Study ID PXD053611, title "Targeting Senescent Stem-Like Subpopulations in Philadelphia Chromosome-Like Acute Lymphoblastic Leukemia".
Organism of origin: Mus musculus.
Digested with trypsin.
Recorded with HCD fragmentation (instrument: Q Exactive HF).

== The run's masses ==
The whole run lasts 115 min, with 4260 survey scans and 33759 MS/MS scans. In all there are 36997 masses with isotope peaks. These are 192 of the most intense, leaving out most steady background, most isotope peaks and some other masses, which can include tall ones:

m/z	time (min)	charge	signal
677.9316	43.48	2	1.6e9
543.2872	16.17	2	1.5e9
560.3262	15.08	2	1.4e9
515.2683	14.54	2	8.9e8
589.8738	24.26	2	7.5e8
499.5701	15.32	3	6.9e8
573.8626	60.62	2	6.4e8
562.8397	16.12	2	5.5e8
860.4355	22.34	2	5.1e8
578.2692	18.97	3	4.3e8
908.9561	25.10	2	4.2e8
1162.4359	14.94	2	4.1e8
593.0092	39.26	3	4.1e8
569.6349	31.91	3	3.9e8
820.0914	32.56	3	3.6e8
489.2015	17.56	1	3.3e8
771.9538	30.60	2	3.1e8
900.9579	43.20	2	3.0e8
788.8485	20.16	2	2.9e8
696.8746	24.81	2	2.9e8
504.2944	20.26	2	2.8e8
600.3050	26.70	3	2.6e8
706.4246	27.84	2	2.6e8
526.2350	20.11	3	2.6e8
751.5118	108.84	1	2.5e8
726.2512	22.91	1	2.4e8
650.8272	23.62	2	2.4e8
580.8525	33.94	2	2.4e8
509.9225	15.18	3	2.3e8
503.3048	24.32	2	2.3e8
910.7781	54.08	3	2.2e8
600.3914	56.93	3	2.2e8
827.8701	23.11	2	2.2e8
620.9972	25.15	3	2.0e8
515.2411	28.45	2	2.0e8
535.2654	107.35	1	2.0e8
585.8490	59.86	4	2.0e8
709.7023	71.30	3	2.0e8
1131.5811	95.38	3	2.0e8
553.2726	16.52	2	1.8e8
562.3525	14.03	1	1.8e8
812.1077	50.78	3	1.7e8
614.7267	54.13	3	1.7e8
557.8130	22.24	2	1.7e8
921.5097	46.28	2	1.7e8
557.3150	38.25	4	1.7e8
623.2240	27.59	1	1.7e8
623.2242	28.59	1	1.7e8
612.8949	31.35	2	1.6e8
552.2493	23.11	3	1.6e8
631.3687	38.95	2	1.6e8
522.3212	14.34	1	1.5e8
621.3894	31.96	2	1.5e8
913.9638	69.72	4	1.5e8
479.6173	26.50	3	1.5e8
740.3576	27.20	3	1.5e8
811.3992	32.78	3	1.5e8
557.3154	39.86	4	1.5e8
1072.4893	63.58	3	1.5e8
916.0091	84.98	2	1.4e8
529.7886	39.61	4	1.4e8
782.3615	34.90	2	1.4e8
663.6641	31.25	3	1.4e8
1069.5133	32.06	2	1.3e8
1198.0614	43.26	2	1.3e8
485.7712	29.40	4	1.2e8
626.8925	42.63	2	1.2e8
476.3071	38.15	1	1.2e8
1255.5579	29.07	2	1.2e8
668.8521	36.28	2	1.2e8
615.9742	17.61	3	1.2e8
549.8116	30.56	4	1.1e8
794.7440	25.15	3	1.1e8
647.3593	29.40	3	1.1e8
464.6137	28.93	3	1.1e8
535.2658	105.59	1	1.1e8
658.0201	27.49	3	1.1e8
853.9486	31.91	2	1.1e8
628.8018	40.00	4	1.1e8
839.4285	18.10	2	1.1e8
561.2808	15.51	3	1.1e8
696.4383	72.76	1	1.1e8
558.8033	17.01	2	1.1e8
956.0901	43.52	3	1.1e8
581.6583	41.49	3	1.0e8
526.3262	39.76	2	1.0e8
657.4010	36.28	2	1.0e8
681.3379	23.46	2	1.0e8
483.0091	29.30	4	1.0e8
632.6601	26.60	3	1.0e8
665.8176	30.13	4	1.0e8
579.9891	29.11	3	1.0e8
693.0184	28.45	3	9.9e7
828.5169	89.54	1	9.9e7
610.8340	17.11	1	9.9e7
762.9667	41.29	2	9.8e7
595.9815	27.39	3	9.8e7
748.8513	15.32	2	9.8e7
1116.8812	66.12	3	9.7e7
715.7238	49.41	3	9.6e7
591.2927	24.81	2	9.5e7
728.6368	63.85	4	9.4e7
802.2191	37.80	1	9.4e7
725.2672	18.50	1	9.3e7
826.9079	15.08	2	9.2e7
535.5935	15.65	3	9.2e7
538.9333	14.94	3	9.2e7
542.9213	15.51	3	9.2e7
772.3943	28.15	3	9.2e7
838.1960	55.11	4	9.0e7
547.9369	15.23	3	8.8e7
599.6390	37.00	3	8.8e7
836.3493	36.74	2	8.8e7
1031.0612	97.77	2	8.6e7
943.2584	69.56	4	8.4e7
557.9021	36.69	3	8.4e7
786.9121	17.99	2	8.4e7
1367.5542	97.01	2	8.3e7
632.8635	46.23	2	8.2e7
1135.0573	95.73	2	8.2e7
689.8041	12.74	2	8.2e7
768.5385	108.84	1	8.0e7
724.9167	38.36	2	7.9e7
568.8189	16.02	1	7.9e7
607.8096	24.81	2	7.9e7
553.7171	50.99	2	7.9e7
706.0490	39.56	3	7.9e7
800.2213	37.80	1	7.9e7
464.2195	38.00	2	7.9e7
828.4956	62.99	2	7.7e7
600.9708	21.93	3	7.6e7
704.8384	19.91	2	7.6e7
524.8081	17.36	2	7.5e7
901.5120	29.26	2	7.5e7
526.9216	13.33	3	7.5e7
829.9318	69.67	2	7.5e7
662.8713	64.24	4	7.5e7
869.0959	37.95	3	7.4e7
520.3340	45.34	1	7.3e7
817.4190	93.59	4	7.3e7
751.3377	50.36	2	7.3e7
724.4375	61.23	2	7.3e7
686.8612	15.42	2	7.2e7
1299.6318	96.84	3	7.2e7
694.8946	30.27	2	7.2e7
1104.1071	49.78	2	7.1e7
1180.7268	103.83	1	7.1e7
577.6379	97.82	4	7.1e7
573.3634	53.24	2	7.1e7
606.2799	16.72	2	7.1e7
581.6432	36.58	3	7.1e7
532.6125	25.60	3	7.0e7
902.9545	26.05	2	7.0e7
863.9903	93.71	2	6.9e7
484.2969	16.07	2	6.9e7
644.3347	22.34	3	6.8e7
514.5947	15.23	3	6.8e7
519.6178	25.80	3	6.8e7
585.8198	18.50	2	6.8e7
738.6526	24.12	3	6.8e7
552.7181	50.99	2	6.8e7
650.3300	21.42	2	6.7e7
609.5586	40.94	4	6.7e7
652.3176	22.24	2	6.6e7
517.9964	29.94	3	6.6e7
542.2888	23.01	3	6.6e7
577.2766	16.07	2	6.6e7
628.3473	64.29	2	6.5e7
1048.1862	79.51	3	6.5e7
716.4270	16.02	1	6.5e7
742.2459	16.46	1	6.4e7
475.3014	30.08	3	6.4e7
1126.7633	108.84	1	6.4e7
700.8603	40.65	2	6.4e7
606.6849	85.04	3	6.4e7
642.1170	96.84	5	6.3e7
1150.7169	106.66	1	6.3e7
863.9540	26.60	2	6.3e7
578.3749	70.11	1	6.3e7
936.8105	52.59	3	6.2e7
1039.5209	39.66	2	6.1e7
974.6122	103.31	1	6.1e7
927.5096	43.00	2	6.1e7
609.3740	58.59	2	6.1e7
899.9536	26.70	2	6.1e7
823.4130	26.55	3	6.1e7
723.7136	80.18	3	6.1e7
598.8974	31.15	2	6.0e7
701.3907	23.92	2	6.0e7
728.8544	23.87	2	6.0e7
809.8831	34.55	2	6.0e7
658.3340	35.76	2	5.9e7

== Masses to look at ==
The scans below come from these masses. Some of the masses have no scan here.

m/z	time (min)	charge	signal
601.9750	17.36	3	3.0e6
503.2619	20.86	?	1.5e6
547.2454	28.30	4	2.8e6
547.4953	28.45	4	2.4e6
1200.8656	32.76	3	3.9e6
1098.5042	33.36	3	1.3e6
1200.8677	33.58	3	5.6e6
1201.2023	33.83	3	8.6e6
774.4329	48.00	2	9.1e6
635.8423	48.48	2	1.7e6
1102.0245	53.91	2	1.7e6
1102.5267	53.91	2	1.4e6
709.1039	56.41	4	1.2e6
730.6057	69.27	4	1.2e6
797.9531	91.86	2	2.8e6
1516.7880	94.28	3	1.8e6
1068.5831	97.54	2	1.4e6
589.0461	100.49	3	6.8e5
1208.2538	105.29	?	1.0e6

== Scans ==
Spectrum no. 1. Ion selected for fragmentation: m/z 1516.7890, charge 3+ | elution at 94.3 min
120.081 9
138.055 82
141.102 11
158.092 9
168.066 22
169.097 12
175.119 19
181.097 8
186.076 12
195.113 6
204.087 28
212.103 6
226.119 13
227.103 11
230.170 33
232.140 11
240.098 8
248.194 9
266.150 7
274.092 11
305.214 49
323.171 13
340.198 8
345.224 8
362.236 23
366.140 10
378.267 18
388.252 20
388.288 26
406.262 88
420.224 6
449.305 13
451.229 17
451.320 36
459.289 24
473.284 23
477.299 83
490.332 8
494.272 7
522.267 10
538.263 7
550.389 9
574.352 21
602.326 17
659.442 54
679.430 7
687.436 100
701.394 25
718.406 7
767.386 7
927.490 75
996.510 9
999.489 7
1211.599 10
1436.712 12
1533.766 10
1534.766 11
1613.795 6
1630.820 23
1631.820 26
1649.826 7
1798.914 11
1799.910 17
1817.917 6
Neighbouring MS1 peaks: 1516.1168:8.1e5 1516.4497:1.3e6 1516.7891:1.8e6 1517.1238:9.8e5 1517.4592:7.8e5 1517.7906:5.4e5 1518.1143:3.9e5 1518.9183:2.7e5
Top hit: [TMTpro]-TAPLPPAGQATTFQM[Oxidation]TLNGK[TMTpro]PAPPPQSQS[Phospho]PEVEQLGR via the M+2 peak (high, 85%)
Peak identities: 120.081 -> imm(F) | 141.102 -> AP-CO internal | 158.092 -> y1-NH3 | 169.097 -> AP internal | 175.119 -> y1 | 195.113 -> PP internal | 226.119 -> PQ internal | 227.103 -> PE internal | 232.140 -> y2 | 266.150 -> PPA internal | 305.214 -> cleaved tag | 323.171 -> PPQ internal | 345.224 -> y3 | 378.267 -> a1 | 406.262 -> b1 | 420.224 -> PPPQ internal | 449.305 -> a2 | 451.229 -> PPAGQ internal | 459.289 -> b2-H2O | 473.284 -> y4 | 477.299 -> b2 | 490.332 -> GK[TMTpro] internal | 522.267 -> PPAGQA internal | 538.263 -> PPQSQ internal | 574.352 -> b3 | 602.326 -> y5 | 659.442 -> a4 | 687.436 -> b4 | 701.394 -> y6 | 767.386 -> y14-H3PO4++ | 927.490 -> y8 | 996.510 -> y9-H3PO4 | 1211.599 -> y11-H3PO4 | 1436.712 -> y13-H3PO4 | 1533.766 -> y14-H3PO4 | 1534.766 -> y14-H3PO4 M+1 | 1630.820 -> y15-H3PO4 | 1631.820 -> y15-H3PO4 M+1 | 1798.914 -> y17-H3PO4 | 1799.910 -> y17-H3PO4 M+1

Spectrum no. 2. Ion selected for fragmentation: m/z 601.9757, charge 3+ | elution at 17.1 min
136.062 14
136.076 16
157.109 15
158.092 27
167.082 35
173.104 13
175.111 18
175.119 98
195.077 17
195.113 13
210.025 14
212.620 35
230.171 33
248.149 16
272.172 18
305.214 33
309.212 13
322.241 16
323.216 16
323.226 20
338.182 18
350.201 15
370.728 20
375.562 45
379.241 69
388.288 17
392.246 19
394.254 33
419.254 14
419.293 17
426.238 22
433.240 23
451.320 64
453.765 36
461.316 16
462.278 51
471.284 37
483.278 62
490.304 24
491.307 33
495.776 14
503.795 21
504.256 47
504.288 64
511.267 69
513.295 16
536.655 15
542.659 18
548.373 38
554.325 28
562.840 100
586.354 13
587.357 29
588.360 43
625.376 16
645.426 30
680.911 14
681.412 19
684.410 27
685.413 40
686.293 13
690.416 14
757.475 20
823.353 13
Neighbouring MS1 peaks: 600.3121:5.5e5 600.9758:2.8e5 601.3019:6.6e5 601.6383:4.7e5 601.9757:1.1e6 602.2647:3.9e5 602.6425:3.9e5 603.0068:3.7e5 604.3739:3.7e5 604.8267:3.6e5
Top hit: not identified

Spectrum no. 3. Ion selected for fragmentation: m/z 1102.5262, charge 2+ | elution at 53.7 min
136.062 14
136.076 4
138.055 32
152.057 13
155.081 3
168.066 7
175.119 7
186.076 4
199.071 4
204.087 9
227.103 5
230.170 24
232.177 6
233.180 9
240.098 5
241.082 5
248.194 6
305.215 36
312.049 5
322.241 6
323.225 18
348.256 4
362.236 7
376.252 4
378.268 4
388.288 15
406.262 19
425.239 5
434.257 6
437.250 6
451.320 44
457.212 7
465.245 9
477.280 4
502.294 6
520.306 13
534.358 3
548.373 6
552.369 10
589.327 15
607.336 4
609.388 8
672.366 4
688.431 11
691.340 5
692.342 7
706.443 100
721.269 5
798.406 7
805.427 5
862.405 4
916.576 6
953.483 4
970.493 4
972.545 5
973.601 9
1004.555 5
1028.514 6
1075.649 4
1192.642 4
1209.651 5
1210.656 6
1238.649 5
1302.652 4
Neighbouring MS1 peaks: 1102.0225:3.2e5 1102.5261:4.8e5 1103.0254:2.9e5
Top hit: [TMTpro]-TNS[Phospho]M[Oxidation]GS[Phospho]ATGPLPGTK[TMTpro] via the M+1 peak (low, 40%) / [TMTpro]-TNSM[Oxidation]GS[Phospho]AT[Phospho]GPLPGTK[TMTpro] via the M+1 peak (very low, 35%) / [TMTpro]-TNS[Phospho]M[Oxidation]GSAT[Phospho]GPLPGTK[TMTpro] via the M+1 peak (very low, 20%)
The site of the modification is ambiguous.
Peak identities (top candidate): 305.215 -> cleaved tag | 378.268 -> a1 | 406.262 -> b1 | 451.320 -> y1 | 502.294 -> b2-H2O | 520.306 -> b2 | 534.358 -> y2-H2O | 552.369 -> y2 | 589.327 -> b3-H3PO4 | 609.388 -> y3 | 688.431 -> y4-H2O | 706.443 -> y4 | 916.576 -> y6 | 973.601 -> y7

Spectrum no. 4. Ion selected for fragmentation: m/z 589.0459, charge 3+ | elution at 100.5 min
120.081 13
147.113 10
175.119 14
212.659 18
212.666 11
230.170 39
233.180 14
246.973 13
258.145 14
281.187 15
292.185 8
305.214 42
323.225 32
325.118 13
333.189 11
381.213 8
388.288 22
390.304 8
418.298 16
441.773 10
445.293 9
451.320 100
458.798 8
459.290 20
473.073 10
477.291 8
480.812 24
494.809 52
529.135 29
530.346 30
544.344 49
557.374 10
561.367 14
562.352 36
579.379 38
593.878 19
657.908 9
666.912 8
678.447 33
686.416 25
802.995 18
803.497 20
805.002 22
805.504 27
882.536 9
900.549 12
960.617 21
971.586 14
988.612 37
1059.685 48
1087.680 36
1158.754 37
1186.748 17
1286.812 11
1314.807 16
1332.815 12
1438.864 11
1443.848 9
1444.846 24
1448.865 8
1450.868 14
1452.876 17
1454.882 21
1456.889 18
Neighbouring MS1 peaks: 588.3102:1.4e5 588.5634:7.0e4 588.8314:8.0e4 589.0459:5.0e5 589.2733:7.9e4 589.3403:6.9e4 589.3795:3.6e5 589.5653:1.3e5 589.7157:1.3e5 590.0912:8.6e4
Top hit: [TMTpro]-IRELTAVVQK[TMTpro] (very high, 99%)
Peak identities: 305.214 -> cleaved tag | 390.304 -> a1 | 418.298 -> b1 | 451.320 -> y1 | 459.290 -> b5++ | 494.809 -> b6++ | 544.344 -> b7++ | 557.374 -> b2-NH3 | 561.367 -> y2-H2O | 562.352 -> y2-NH3 | 579.379 -> y2 | 593.878 -> b8++ | 657.908 -> b9++ | 678.447 -> y3 | 686.416 -> b3-NH3 | 900.549 -> b5-NH3 | 960.617 -> a6 | 971.586 -> b6-NH3 | 988.612 -> b6 | 1059.685 -> a7 | 1087.680 -> b7 | 1158.754 -> a8 | 1186.748 -> b8 | 1286.812 -> a9 | 1314.807 -> b9

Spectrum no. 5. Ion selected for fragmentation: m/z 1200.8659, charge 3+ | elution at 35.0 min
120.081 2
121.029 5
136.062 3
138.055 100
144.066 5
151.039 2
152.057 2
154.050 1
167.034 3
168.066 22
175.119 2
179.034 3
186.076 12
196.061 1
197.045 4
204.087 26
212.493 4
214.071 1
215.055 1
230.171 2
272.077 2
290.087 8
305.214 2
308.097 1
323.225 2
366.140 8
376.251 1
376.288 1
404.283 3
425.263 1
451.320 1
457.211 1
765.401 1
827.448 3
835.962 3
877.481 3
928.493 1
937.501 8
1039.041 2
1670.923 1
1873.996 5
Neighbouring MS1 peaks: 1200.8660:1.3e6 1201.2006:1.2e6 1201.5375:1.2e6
Top hit: [TMTpro]-VVN[Glycan:HexNAc4Hex5NeuGc1]STTGPGEHLR (high, 90%)
Peak identities: 138.055 -> HexNAc fragment | 144.066 -> HexNAc fragment | 168.066 -> HexNAc-2H2O | 175.119 -> y1 | 186.076 -> HexNAc-H2O | 204.087 -> HexNAc | 290.087 -> NeuGc-H2O | 305.214 -> cleaved tag | 308.097 -> NeuGc | 366.140 -> HexHexNAc | 376.288 -> a1 | 404.283 -> b1 | 425.263 -> y3 | 765.401 -> y7 | 835.962 -> Y0++ | 937.501 -> Y1++ | 1039.041 -> Y2++ | 1670.923 -> Y0 | 1873.996 -> Y1

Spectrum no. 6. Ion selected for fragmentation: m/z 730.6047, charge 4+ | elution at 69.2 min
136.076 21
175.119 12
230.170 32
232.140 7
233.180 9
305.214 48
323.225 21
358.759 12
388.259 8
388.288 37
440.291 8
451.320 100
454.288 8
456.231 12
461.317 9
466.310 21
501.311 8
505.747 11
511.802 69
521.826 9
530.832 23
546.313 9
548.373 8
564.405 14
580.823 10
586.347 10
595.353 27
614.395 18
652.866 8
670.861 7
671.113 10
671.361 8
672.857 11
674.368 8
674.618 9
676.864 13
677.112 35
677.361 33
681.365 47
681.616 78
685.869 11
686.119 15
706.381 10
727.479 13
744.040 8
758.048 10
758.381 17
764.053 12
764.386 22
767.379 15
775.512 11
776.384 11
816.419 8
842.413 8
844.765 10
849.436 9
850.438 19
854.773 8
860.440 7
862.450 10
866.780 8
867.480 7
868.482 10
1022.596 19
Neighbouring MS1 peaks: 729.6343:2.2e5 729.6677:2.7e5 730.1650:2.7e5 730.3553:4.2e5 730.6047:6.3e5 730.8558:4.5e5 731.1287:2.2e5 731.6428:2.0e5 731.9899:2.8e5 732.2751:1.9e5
Top hit: [TMTpro]-RGLLYDS[Phospho]S[Phospho]EEDEERPARK[TMTpro] via the M+1 peak (very high, 99%)
Peak identities: 136.076 -> imm(Y) | 305.214 -> cleaved tag | 388.259 -> y4++ | 451.320 -> y1 | 454.288 -> b5++ | 461.317 -> b1 | 466.310 -> y5++ | 501.311 -> b2-NH3 | 511.802 -> b6++ | 521.826 -> y6-H2O++ | 530.832 -> y6++ | 546.313 -> b7-H3PO4++ | 586.347 -> y7-H2O++ | 595.353 -> y7++ | 614.395 -> b3-NH3 | 652.866 -> y8++ | 727.479 -> b4-NH3 | 775.512 -> y4 | 816.419 -> y11-H3PO4++ | 1022.596 -> b6

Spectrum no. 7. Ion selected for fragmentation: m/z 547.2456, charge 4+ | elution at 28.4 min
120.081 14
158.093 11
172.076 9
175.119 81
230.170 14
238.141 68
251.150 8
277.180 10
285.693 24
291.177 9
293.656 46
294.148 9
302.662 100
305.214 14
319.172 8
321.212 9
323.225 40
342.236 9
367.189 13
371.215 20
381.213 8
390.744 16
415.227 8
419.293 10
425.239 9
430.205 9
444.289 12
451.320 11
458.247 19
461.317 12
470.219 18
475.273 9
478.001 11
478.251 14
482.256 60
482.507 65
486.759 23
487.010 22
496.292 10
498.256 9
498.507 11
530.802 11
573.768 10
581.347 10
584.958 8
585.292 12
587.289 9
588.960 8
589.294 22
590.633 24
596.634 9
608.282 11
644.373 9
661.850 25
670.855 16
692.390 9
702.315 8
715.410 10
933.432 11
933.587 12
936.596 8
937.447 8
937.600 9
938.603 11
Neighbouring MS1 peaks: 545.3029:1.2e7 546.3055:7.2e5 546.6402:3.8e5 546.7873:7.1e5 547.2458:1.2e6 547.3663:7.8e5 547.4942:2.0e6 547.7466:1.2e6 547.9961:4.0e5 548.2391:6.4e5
Top hit: [TMTpro]-RHLS[Phospho]M[Oxidation]QS[Phospho]FDESGRR (high, 90%)
Peak identities: 120.081 -> imm(F) | 158.093 -> y1-NH3 | 175.119 -> y1 | 238.141 -> y4++ | 291.177 -> b2-NH3++ | 293.656 -> y5-H2O++ | 294.148 -> y5-NH3++ | 302.662 -> y5++ | 305.214 -> cleaved tag | 371.215 -> y3-NH3 | 390.744 -> b4-H3PO4++ | 430.205 -> ESGR internal | 458.247 -> y4-NH3 | 461.317 -> b1 | 475.273 -> y4 | 581.347 -> b2-NH3 | 587.289 -> y5-NH3 | 702.315 -> y6-NH3

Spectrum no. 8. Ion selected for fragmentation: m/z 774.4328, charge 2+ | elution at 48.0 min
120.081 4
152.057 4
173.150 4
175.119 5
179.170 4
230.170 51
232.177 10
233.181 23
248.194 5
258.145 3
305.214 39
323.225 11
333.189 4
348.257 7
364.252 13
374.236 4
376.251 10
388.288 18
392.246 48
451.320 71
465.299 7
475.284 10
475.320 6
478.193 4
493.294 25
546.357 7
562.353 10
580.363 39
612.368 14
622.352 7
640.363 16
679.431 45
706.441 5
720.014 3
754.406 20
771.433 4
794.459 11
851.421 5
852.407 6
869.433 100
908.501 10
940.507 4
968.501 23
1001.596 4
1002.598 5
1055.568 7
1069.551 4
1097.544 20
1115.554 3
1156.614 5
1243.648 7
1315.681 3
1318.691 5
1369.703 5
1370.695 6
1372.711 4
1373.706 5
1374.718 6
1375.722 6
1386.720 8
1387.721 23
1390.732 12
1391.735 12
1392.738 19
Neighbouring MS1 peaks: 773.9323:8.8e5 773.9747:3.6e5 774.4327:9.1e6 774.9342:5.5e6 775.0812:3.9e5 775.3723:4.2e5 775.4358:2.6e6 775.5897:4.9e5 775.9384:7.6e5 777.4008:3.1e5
Top hit: [TMTpro]-STFNDVEK[TMTpro] (very high, 99%)
Peak identities: 120.081 -> imm(F) | 305.214 -> cleaved tag | 364.252 -> a1 | 392.246 -> b1 | 451.320 -> y1 | 465.299 -> a2 | 475.284 -> b2-H2O | 478.193 -> TFND internal | 493.294 -> b2 | 562.353 -> y2-H2O | 580.363 -> y2 | 612.368 -> a3 | 622.352 -> b3-H2O | 640.363 -> b3 | 679.431 -> y3 | 754.406 -> b4 | 794.459 -> y4 | 851.421 -> b5-H2O | 852.407 -> b5-NH3 | 869.433 -> b5 | 908.501 -> y5 | 940.507 -> a6 | 968.501 -> b6 | 1055.568 -> y6 | 1069.551 -> a7 | 1097.544 -> b7 | 1156.614 -> y7

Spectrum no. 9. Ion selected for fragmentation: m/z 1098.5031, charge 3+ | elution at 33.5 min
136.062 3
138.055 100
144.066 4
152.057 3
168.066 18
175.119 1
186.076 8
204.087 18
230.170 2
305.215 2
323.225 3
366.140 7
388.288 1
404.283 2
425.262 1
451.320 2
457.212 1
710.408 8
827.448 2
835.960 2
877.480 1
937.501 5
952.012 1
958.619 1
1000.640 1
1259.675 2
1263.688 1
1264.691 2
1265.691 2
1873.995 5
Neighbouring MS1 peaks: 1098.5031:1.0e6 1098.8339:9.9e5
Top hit: [TMTpro]-VVN[Glycan:HexNAc4Hex5]STTGPGEHLR (high, 90%)
Peak identities: 138.055 -> HexNAc fragment | 144.066 -> HexNAc fragment | 168.066 -> HexNAc-2H2O | 175.119 -> y1 | 186.076 -> HexNAc-H2O | 204.087 -> HexNAc | 305.215 -> cleaved tag | 366.140 -> HexHexNAc | 404.283 -> b1 | 425.262 -> y3 | 835.960 -> Y0++ | 937.501 -> Y1++ | 1873.995 -> Y1

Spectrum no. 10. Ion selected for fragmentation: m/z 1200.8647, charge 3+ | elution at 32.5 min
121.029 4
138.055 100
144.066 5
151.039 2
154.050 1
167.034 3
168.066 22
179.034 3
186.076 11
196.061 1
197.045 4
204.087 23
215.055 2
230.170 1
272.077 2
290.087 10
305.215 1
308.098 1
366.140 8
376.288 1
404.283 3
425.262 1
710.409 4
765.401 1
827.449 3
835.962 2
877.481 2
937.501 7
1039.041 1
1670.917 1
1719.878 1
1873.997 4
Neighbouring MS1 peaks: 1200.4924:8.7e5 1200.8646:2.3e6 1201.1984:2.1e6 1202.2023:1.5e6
Top hit: [TMTpro]-VVN[Glycan:HexNAc4Hex5NeuGc1]STTGPGEHLR (high, 90%)
Peak identities: 138.055 -> HexNAc fragment | 144.066 -> HexNAc fragment | 168.066 -> HexNAc-2H2O | 186.076 -> HexNAc-H2O | 204.087 -> HexNAc | 290.087 -> NeuGc-H2O | 305.215 -> cleaved tag | 308.098 -> NeuGc | 366.140 -> HexHexNAc | 376.288 -> a1 | 404.283 -> b1 | 425.262 -> y3 | 765.401 -> y7 | 835.962 -> Y0++ | 937.501 -> Y1++ | 1039.041 -> Y2++ | 1670.917 -> Y0 | 1873.997 -> Y1

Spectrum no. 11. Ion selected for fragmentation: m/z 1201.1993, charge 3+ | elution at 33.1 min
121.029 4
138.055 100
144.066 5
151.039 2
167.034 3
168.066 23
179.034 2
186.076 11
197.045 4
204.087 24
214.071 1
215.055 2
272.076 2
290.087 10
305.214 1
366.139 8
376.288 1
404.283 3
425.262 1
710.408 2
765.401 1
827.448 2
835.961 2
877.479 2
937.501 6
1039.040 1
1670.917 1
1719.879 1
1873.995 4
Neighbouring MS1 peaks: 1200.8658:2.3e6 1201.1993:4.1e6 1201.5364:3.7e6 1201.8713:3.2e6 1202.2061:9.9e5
Top hit: [TMTpro]-VVNSTTGPGEHLR, glycosylated (about 1931 Da of glycan, composition uncertain) (high, 90%)
Peak identities: 138.055 -> HexNAc fragment | 144.066 -> HexNAc fragment | 168.066 -> HexNAc-2H2O | 186.076 -> HexNAc-H2O | 204.087 -> HexNAc | 305.214 -> cleaved tag | 366.139 -> HexHexNAc | 376.288 -> a1 | 404.283 -> b1 | 425.262 -> y3 | 765.401 -> y7 | 835.961 -> Y0++ | 937.501 -> Y1++ | 1039.040 -> Y2++ | 1670.917 -> Y0 | 1873.995 -> Y1

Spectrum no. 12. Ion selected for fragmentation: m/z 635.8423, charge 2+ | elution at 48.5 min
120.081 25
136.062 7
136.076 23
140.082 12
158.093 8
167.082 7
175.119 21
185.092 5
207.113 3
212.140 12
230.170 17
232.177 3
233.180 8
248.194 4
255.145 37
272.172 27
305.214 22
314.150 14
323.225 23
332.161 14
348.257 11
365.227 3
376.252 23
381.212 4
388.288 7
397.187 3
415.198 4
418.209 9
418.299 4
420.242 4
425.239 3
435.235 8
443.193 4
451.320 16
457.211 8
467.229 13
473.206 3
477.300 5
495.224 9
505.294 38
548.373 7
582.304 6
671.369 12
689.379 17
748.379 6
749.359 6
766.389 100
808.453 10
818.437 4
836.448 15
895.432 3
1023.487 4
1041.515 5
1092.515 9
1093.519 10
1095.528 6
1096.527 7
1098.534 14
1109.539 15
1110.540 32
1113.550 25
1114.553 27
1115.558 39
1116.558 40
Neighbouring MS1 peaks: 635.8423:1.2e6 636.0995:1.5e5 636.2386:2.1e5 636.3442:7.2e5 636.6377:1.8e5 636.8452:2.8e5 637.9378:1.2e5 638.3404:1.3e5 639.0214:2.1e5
Top hit: [TMTpro]-AEPSFYPR (very high, 99%)
Peak identities: 120.081 -> imm(F) | 136.076 -> imm(Y) | 158.093 -> y1-NH3 | 167.082 -> PS-H2O internal | 175.119 -> y1 | 185.092 -> PS internal | 255.145 -> y2-NH3 | 272.172 -> y2 | 305.214 -> cleaved tag | 314.150 -> PSF-H2O internal | 332.161 -> PSF internal | 348.257 -> a1 | 376.252 -> b1 | 418.209 -> y3-NH3 | 435.235 -> y3 | 477.300 -> a2 | 495.224 -> PSFY internal | 505.294 -> b2 | 582.304 -> y4 | 671.369 -> b4-H2O | 689.379 -> b4 | 748.379 -> y6-H2O | 749.359 -> y6-NH3 | 766.389 -> y6 | 808.453 -> a5 | 818.437 -> b5-H2O | 836.448 -> b5 | 895.432 -> y7

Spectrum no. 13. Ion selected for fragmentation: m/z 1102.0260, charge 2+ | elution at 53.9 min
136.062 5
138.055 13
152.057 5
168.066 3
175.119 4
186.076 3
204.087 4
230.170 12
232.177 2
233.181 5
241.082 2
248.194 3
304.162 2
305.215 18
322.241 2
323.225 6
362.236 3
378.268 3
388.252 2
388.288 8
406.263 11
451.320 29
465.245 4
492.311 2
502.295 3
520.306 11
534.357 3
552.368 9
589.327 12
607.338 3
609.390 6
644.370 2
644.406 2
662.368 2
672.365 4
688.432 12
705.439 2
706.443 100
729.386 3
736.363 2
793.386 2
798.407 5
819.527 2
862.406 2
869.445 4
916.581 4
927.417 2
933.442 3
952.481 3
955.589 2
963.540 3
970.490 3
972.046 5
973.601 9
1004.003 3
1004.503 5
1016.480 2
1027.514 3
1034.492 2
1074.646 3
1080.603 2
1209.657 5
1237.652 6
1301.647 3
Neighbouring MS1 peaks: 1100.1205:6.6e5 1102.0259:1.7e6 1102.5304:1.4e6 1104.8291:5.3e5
Top hit: [TMTpro]-TNS[Phospho]M[Oxidation]GS[Phospho]ATGPLPGTK[TMTpro] (high, 95%)
Peak identities: 305.215 -> cleaved tag | 378.268 -> a1 | 406.263 -> b1 | 451.320 -> y1 | 492.311 -> a2 | 502.295 -> b2-H2O | 520.306 -> b2 | 534.357 -> y2-H2O | 552.368 -> y2 | 589.327 -> b3-H3PO4 | 609.390 -> y3 | 688.432 -> y4-H2O | 706.443 -> y4 | 736.363 -> b4-H3PO4 | 793.386 -> b5-H3PO4 | 819.527 -> y5 | 916.581 -> y6 | 955.589 -> y7-H2O | 973.601 -> y7 | 1074.646 -> y8

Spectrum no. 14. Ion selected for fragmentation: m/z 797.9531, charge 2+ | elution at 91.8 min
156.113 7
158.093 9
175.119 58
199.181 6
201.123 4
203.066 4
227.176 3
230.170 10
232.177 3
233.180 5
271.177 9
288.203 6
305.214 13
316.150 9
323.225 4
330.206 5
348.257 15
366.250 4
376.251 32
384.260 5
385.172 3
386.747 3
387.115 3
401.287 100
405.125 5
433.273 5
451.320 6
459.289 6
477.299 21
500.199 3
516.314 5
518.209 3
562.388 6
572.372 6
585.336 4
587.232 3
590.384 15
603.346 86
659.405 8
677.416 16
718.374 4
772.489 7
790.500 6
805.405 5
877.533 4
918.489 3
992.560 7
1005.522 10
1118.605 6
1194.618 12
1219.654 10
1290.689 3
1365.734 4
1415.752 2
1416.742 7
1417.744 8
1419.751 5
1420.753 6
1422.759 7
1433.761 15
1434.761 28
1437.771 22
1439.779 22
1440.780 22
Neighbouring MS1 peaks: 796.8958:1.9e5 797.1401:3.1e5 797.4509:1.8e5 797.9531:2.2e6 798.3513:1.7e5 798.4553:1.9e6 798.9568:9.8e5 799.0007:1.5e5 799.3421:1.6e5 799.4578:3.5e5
Top hit: [TMTpro]-ATISLSDSDLLR (very high, 99%)
Peak identities: 158.093 -> y1-NH3 | 175.119 -> y1 | 199.181 -> LL-CO internal | 201.123 -> IS internal | 203.066 -> SD internal | 227.176 -> LL internal | 271.177 -> y2-NH3 | 288.203 -> y2 | 305.214 -> cleaved tag | 316.150 -> LSD internal | 348.257 -> a1 | 376.251 -> b1 | 384.260 -> y3-NH3 | 401.287 -> y3 | 405.125 -> SDSD internal | 459.289 -> b2-H2O | 477.299 -> b2 | 516.314 -> y4 | 562.388 -> a3 | 572.372 -> b3-H2O | 585.336 -> y5-H2O | 590.384 -> b3 | 603.346 -> y5 | 659.405 -> b4-H2O | 677.416 -> b4 | 718.374 -> y6 | 772.489 -> b5-H2O | 790.500 -> b5 | 805.405 -> y7 | 877.533 -> b6 | 918.489 -> y8 | 992.560 -> b7 | 1005.522 -> y9 | 1118.605 -> y10 | 1194.618 -> b9 | 1219.654 -> y11

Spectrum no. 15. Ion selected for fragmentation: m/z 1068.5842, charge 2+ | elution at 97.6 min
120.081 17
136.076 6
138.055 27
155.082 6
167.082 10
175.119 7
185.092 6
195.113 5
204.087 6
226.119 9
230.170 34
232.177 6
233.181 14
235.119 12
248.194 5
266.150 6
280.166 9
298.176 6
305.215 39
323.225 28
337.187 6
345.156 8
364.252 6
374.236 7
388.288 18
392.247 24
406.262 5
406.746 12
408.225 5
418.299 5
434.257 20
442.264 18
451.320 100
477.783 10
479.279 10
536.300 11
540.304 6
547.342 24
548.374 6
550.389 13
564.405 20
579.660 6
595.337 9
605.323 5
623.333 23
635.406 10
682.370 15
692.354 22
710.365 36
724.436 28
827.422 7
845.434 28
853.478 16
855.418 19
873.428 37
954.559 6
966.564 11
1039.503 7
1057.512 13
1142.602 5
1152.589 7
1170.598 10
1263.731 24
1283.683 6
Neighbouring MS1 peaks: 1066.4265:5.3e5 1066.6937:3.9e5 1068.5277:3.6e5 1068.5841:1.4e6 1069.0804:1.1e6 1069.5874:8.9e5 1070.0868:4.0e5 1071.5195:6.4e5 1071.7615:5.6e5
Top hit: [TMTpro]-SSGSSYPSLLQ[Deamidated]C[Carbamidomethyl]LK[TMTpro] (very high, 99%)
Peak identities: 136.076 -> imm(Y) | 167.082 -> PS-H2O internal | 185.092 -> PS internal | 280.166 -> PSL-H2O internal | 298.176 -> PSL internal | 305.215 -> cleaved tag | 364.252 -> a1 | 392.247 -> b1 | 451.320 -> y1 | 479.279 -> b2 | 536.300 -> b3 | 540.304 -> PSLLQ[Deamidated] internal | 564.405 -> y2 | 595.337 -> a4 | 605.323 -> b4-H2O | 623.333 -> b4 | 682.370 -> a5 | 692.354 -> b5-H2O | 710.365 -> b5 | 724.436 -> y3 | 845.434 -> a6 | 853.478 -> y4 | 855.418 -> b6-H2O | 873.428 -> b6 | 966.564 -> y5 | 1039.503 -> b8-H2O | 1057.512 -> b8 | 1142.602 -> a9 | 1152.589 -> b9-H2O | 1170.598 -> b9 | 1263.731 -> y8 | 1283.683 -> b10

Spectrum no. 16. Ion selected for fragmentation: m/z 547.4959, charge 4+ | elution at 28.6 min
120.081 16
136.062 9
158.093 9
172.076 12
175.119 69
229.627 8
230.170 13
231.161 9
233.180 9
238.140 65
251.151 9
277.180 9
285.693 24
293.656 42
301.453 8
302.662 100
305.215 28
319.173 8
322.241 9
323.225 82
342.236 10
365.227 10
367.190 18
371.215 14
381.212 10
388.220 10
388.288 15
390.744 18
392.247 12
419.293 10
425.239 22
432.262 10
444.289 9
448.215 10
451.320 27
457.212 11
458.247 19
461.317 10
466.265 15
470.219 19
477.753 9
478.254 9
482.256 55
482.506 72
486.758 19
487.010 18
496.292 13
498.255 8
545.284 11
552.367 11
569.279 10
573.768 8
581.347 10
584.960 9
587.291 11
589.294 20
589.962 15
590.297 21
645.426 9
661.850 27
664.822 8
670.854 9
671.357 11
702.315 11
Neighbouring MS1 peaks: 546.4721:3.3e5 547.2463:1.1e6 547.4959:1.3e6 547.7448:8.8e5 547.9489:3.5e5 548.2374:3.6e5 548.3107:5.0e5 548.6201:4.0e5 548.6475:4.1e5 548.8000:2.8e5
Top hit: [TMTpro]-RHLS[Phospho]M[Oxidation]QS[Phospho]FDESGRR via the M+1 peak (moderate, 80%)
Peak identities: 120.081 -> imm(F) | 158.093 -> y1-NH3 | 175.119 -> y1 | 229.627 -> y4-NH3++ | 231.161 -> b1++ | 238.140 -> y4++ | 293.656 -> y5-H2O++ | 302.662 -> y5++ | 305.215 -> cleaved tag | 371.215 -> y3-NH3 | 390.744 -> b4-H3PO4++ | 458.247 -> y4-NH3 | 461.317 -> b1 | 581.347 -> b2-NH3 | 587.291 -> y5-NH3 | 702.315 -> y6-NH3

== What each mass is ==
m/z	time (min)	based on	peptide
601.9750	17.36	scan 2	unassigned
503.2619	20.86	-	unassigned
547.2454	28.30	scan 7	[TMTpro]-RHLS[Phospho]M[Oxidation]QS[Phospho]FDESGRR
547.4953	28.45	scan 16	[TMTpro]-RHLS[Phospho]M[Oxidation]QS[Phospho]FDESGRR via the M+1 peak (uncertain)
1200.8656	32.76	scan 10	[TMTpro]-VVN[Glycan:HexNAc4Hex5NeuGc1]STTGPGEHLR
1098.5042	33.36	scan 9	[TMTpro]-VVN[Glycan:HexNAc4Hex5]STTGPGEHLR
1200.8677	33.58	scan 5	[TMTpro]-VVN[Glycan:HexNAc4Hex5NeuGc1]STTGPGEHLR
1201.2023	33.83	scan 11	[TMTpro]-VVNSTTGPGEHLR, glycosylated (about 1931 Da of glycan, composition uncertain)
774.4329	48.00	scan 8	[TMTpro]-STFNDVEK[TMTpro]
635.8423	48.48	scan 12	[TMTpro]-AEPSFYPR
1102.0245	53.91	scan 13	[TMTpro]-TNS[Phospho]M[Oxidation]GS[Phospho]ATGPLPGTK[TMTpro]
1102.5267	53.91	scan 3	[TMTpro]-TNS[Phospho]M[Oxidation]GS[Phospho]ATGPLPGTK[TMTpro] via the M+1 peak (site uncertain)
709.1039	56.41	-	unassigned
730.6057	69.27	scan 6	[TMTpro]-RGLLYDS[Phospho]S[Phospho]EEDEERPARK[TMTpro] via the M+1 peak
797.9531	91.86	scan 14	[TMTpro]-ATISLSDSDLLR
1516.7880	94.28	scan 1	[TMTpro]-TAPLPPAGQATTFQM[Oxidation]TLNGK[TMTpro]PAPPPQSQS[Phospho]PEVEQLGR via the M+2 peak
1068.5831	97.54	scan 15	[TMTpro]-SSGSSYPSLLQ[Deamidated]C[Carbamidomethyl]LK[TMTpro]
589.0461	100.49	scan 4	[TMTpro]-IRELTAVVQK[TMTpro]
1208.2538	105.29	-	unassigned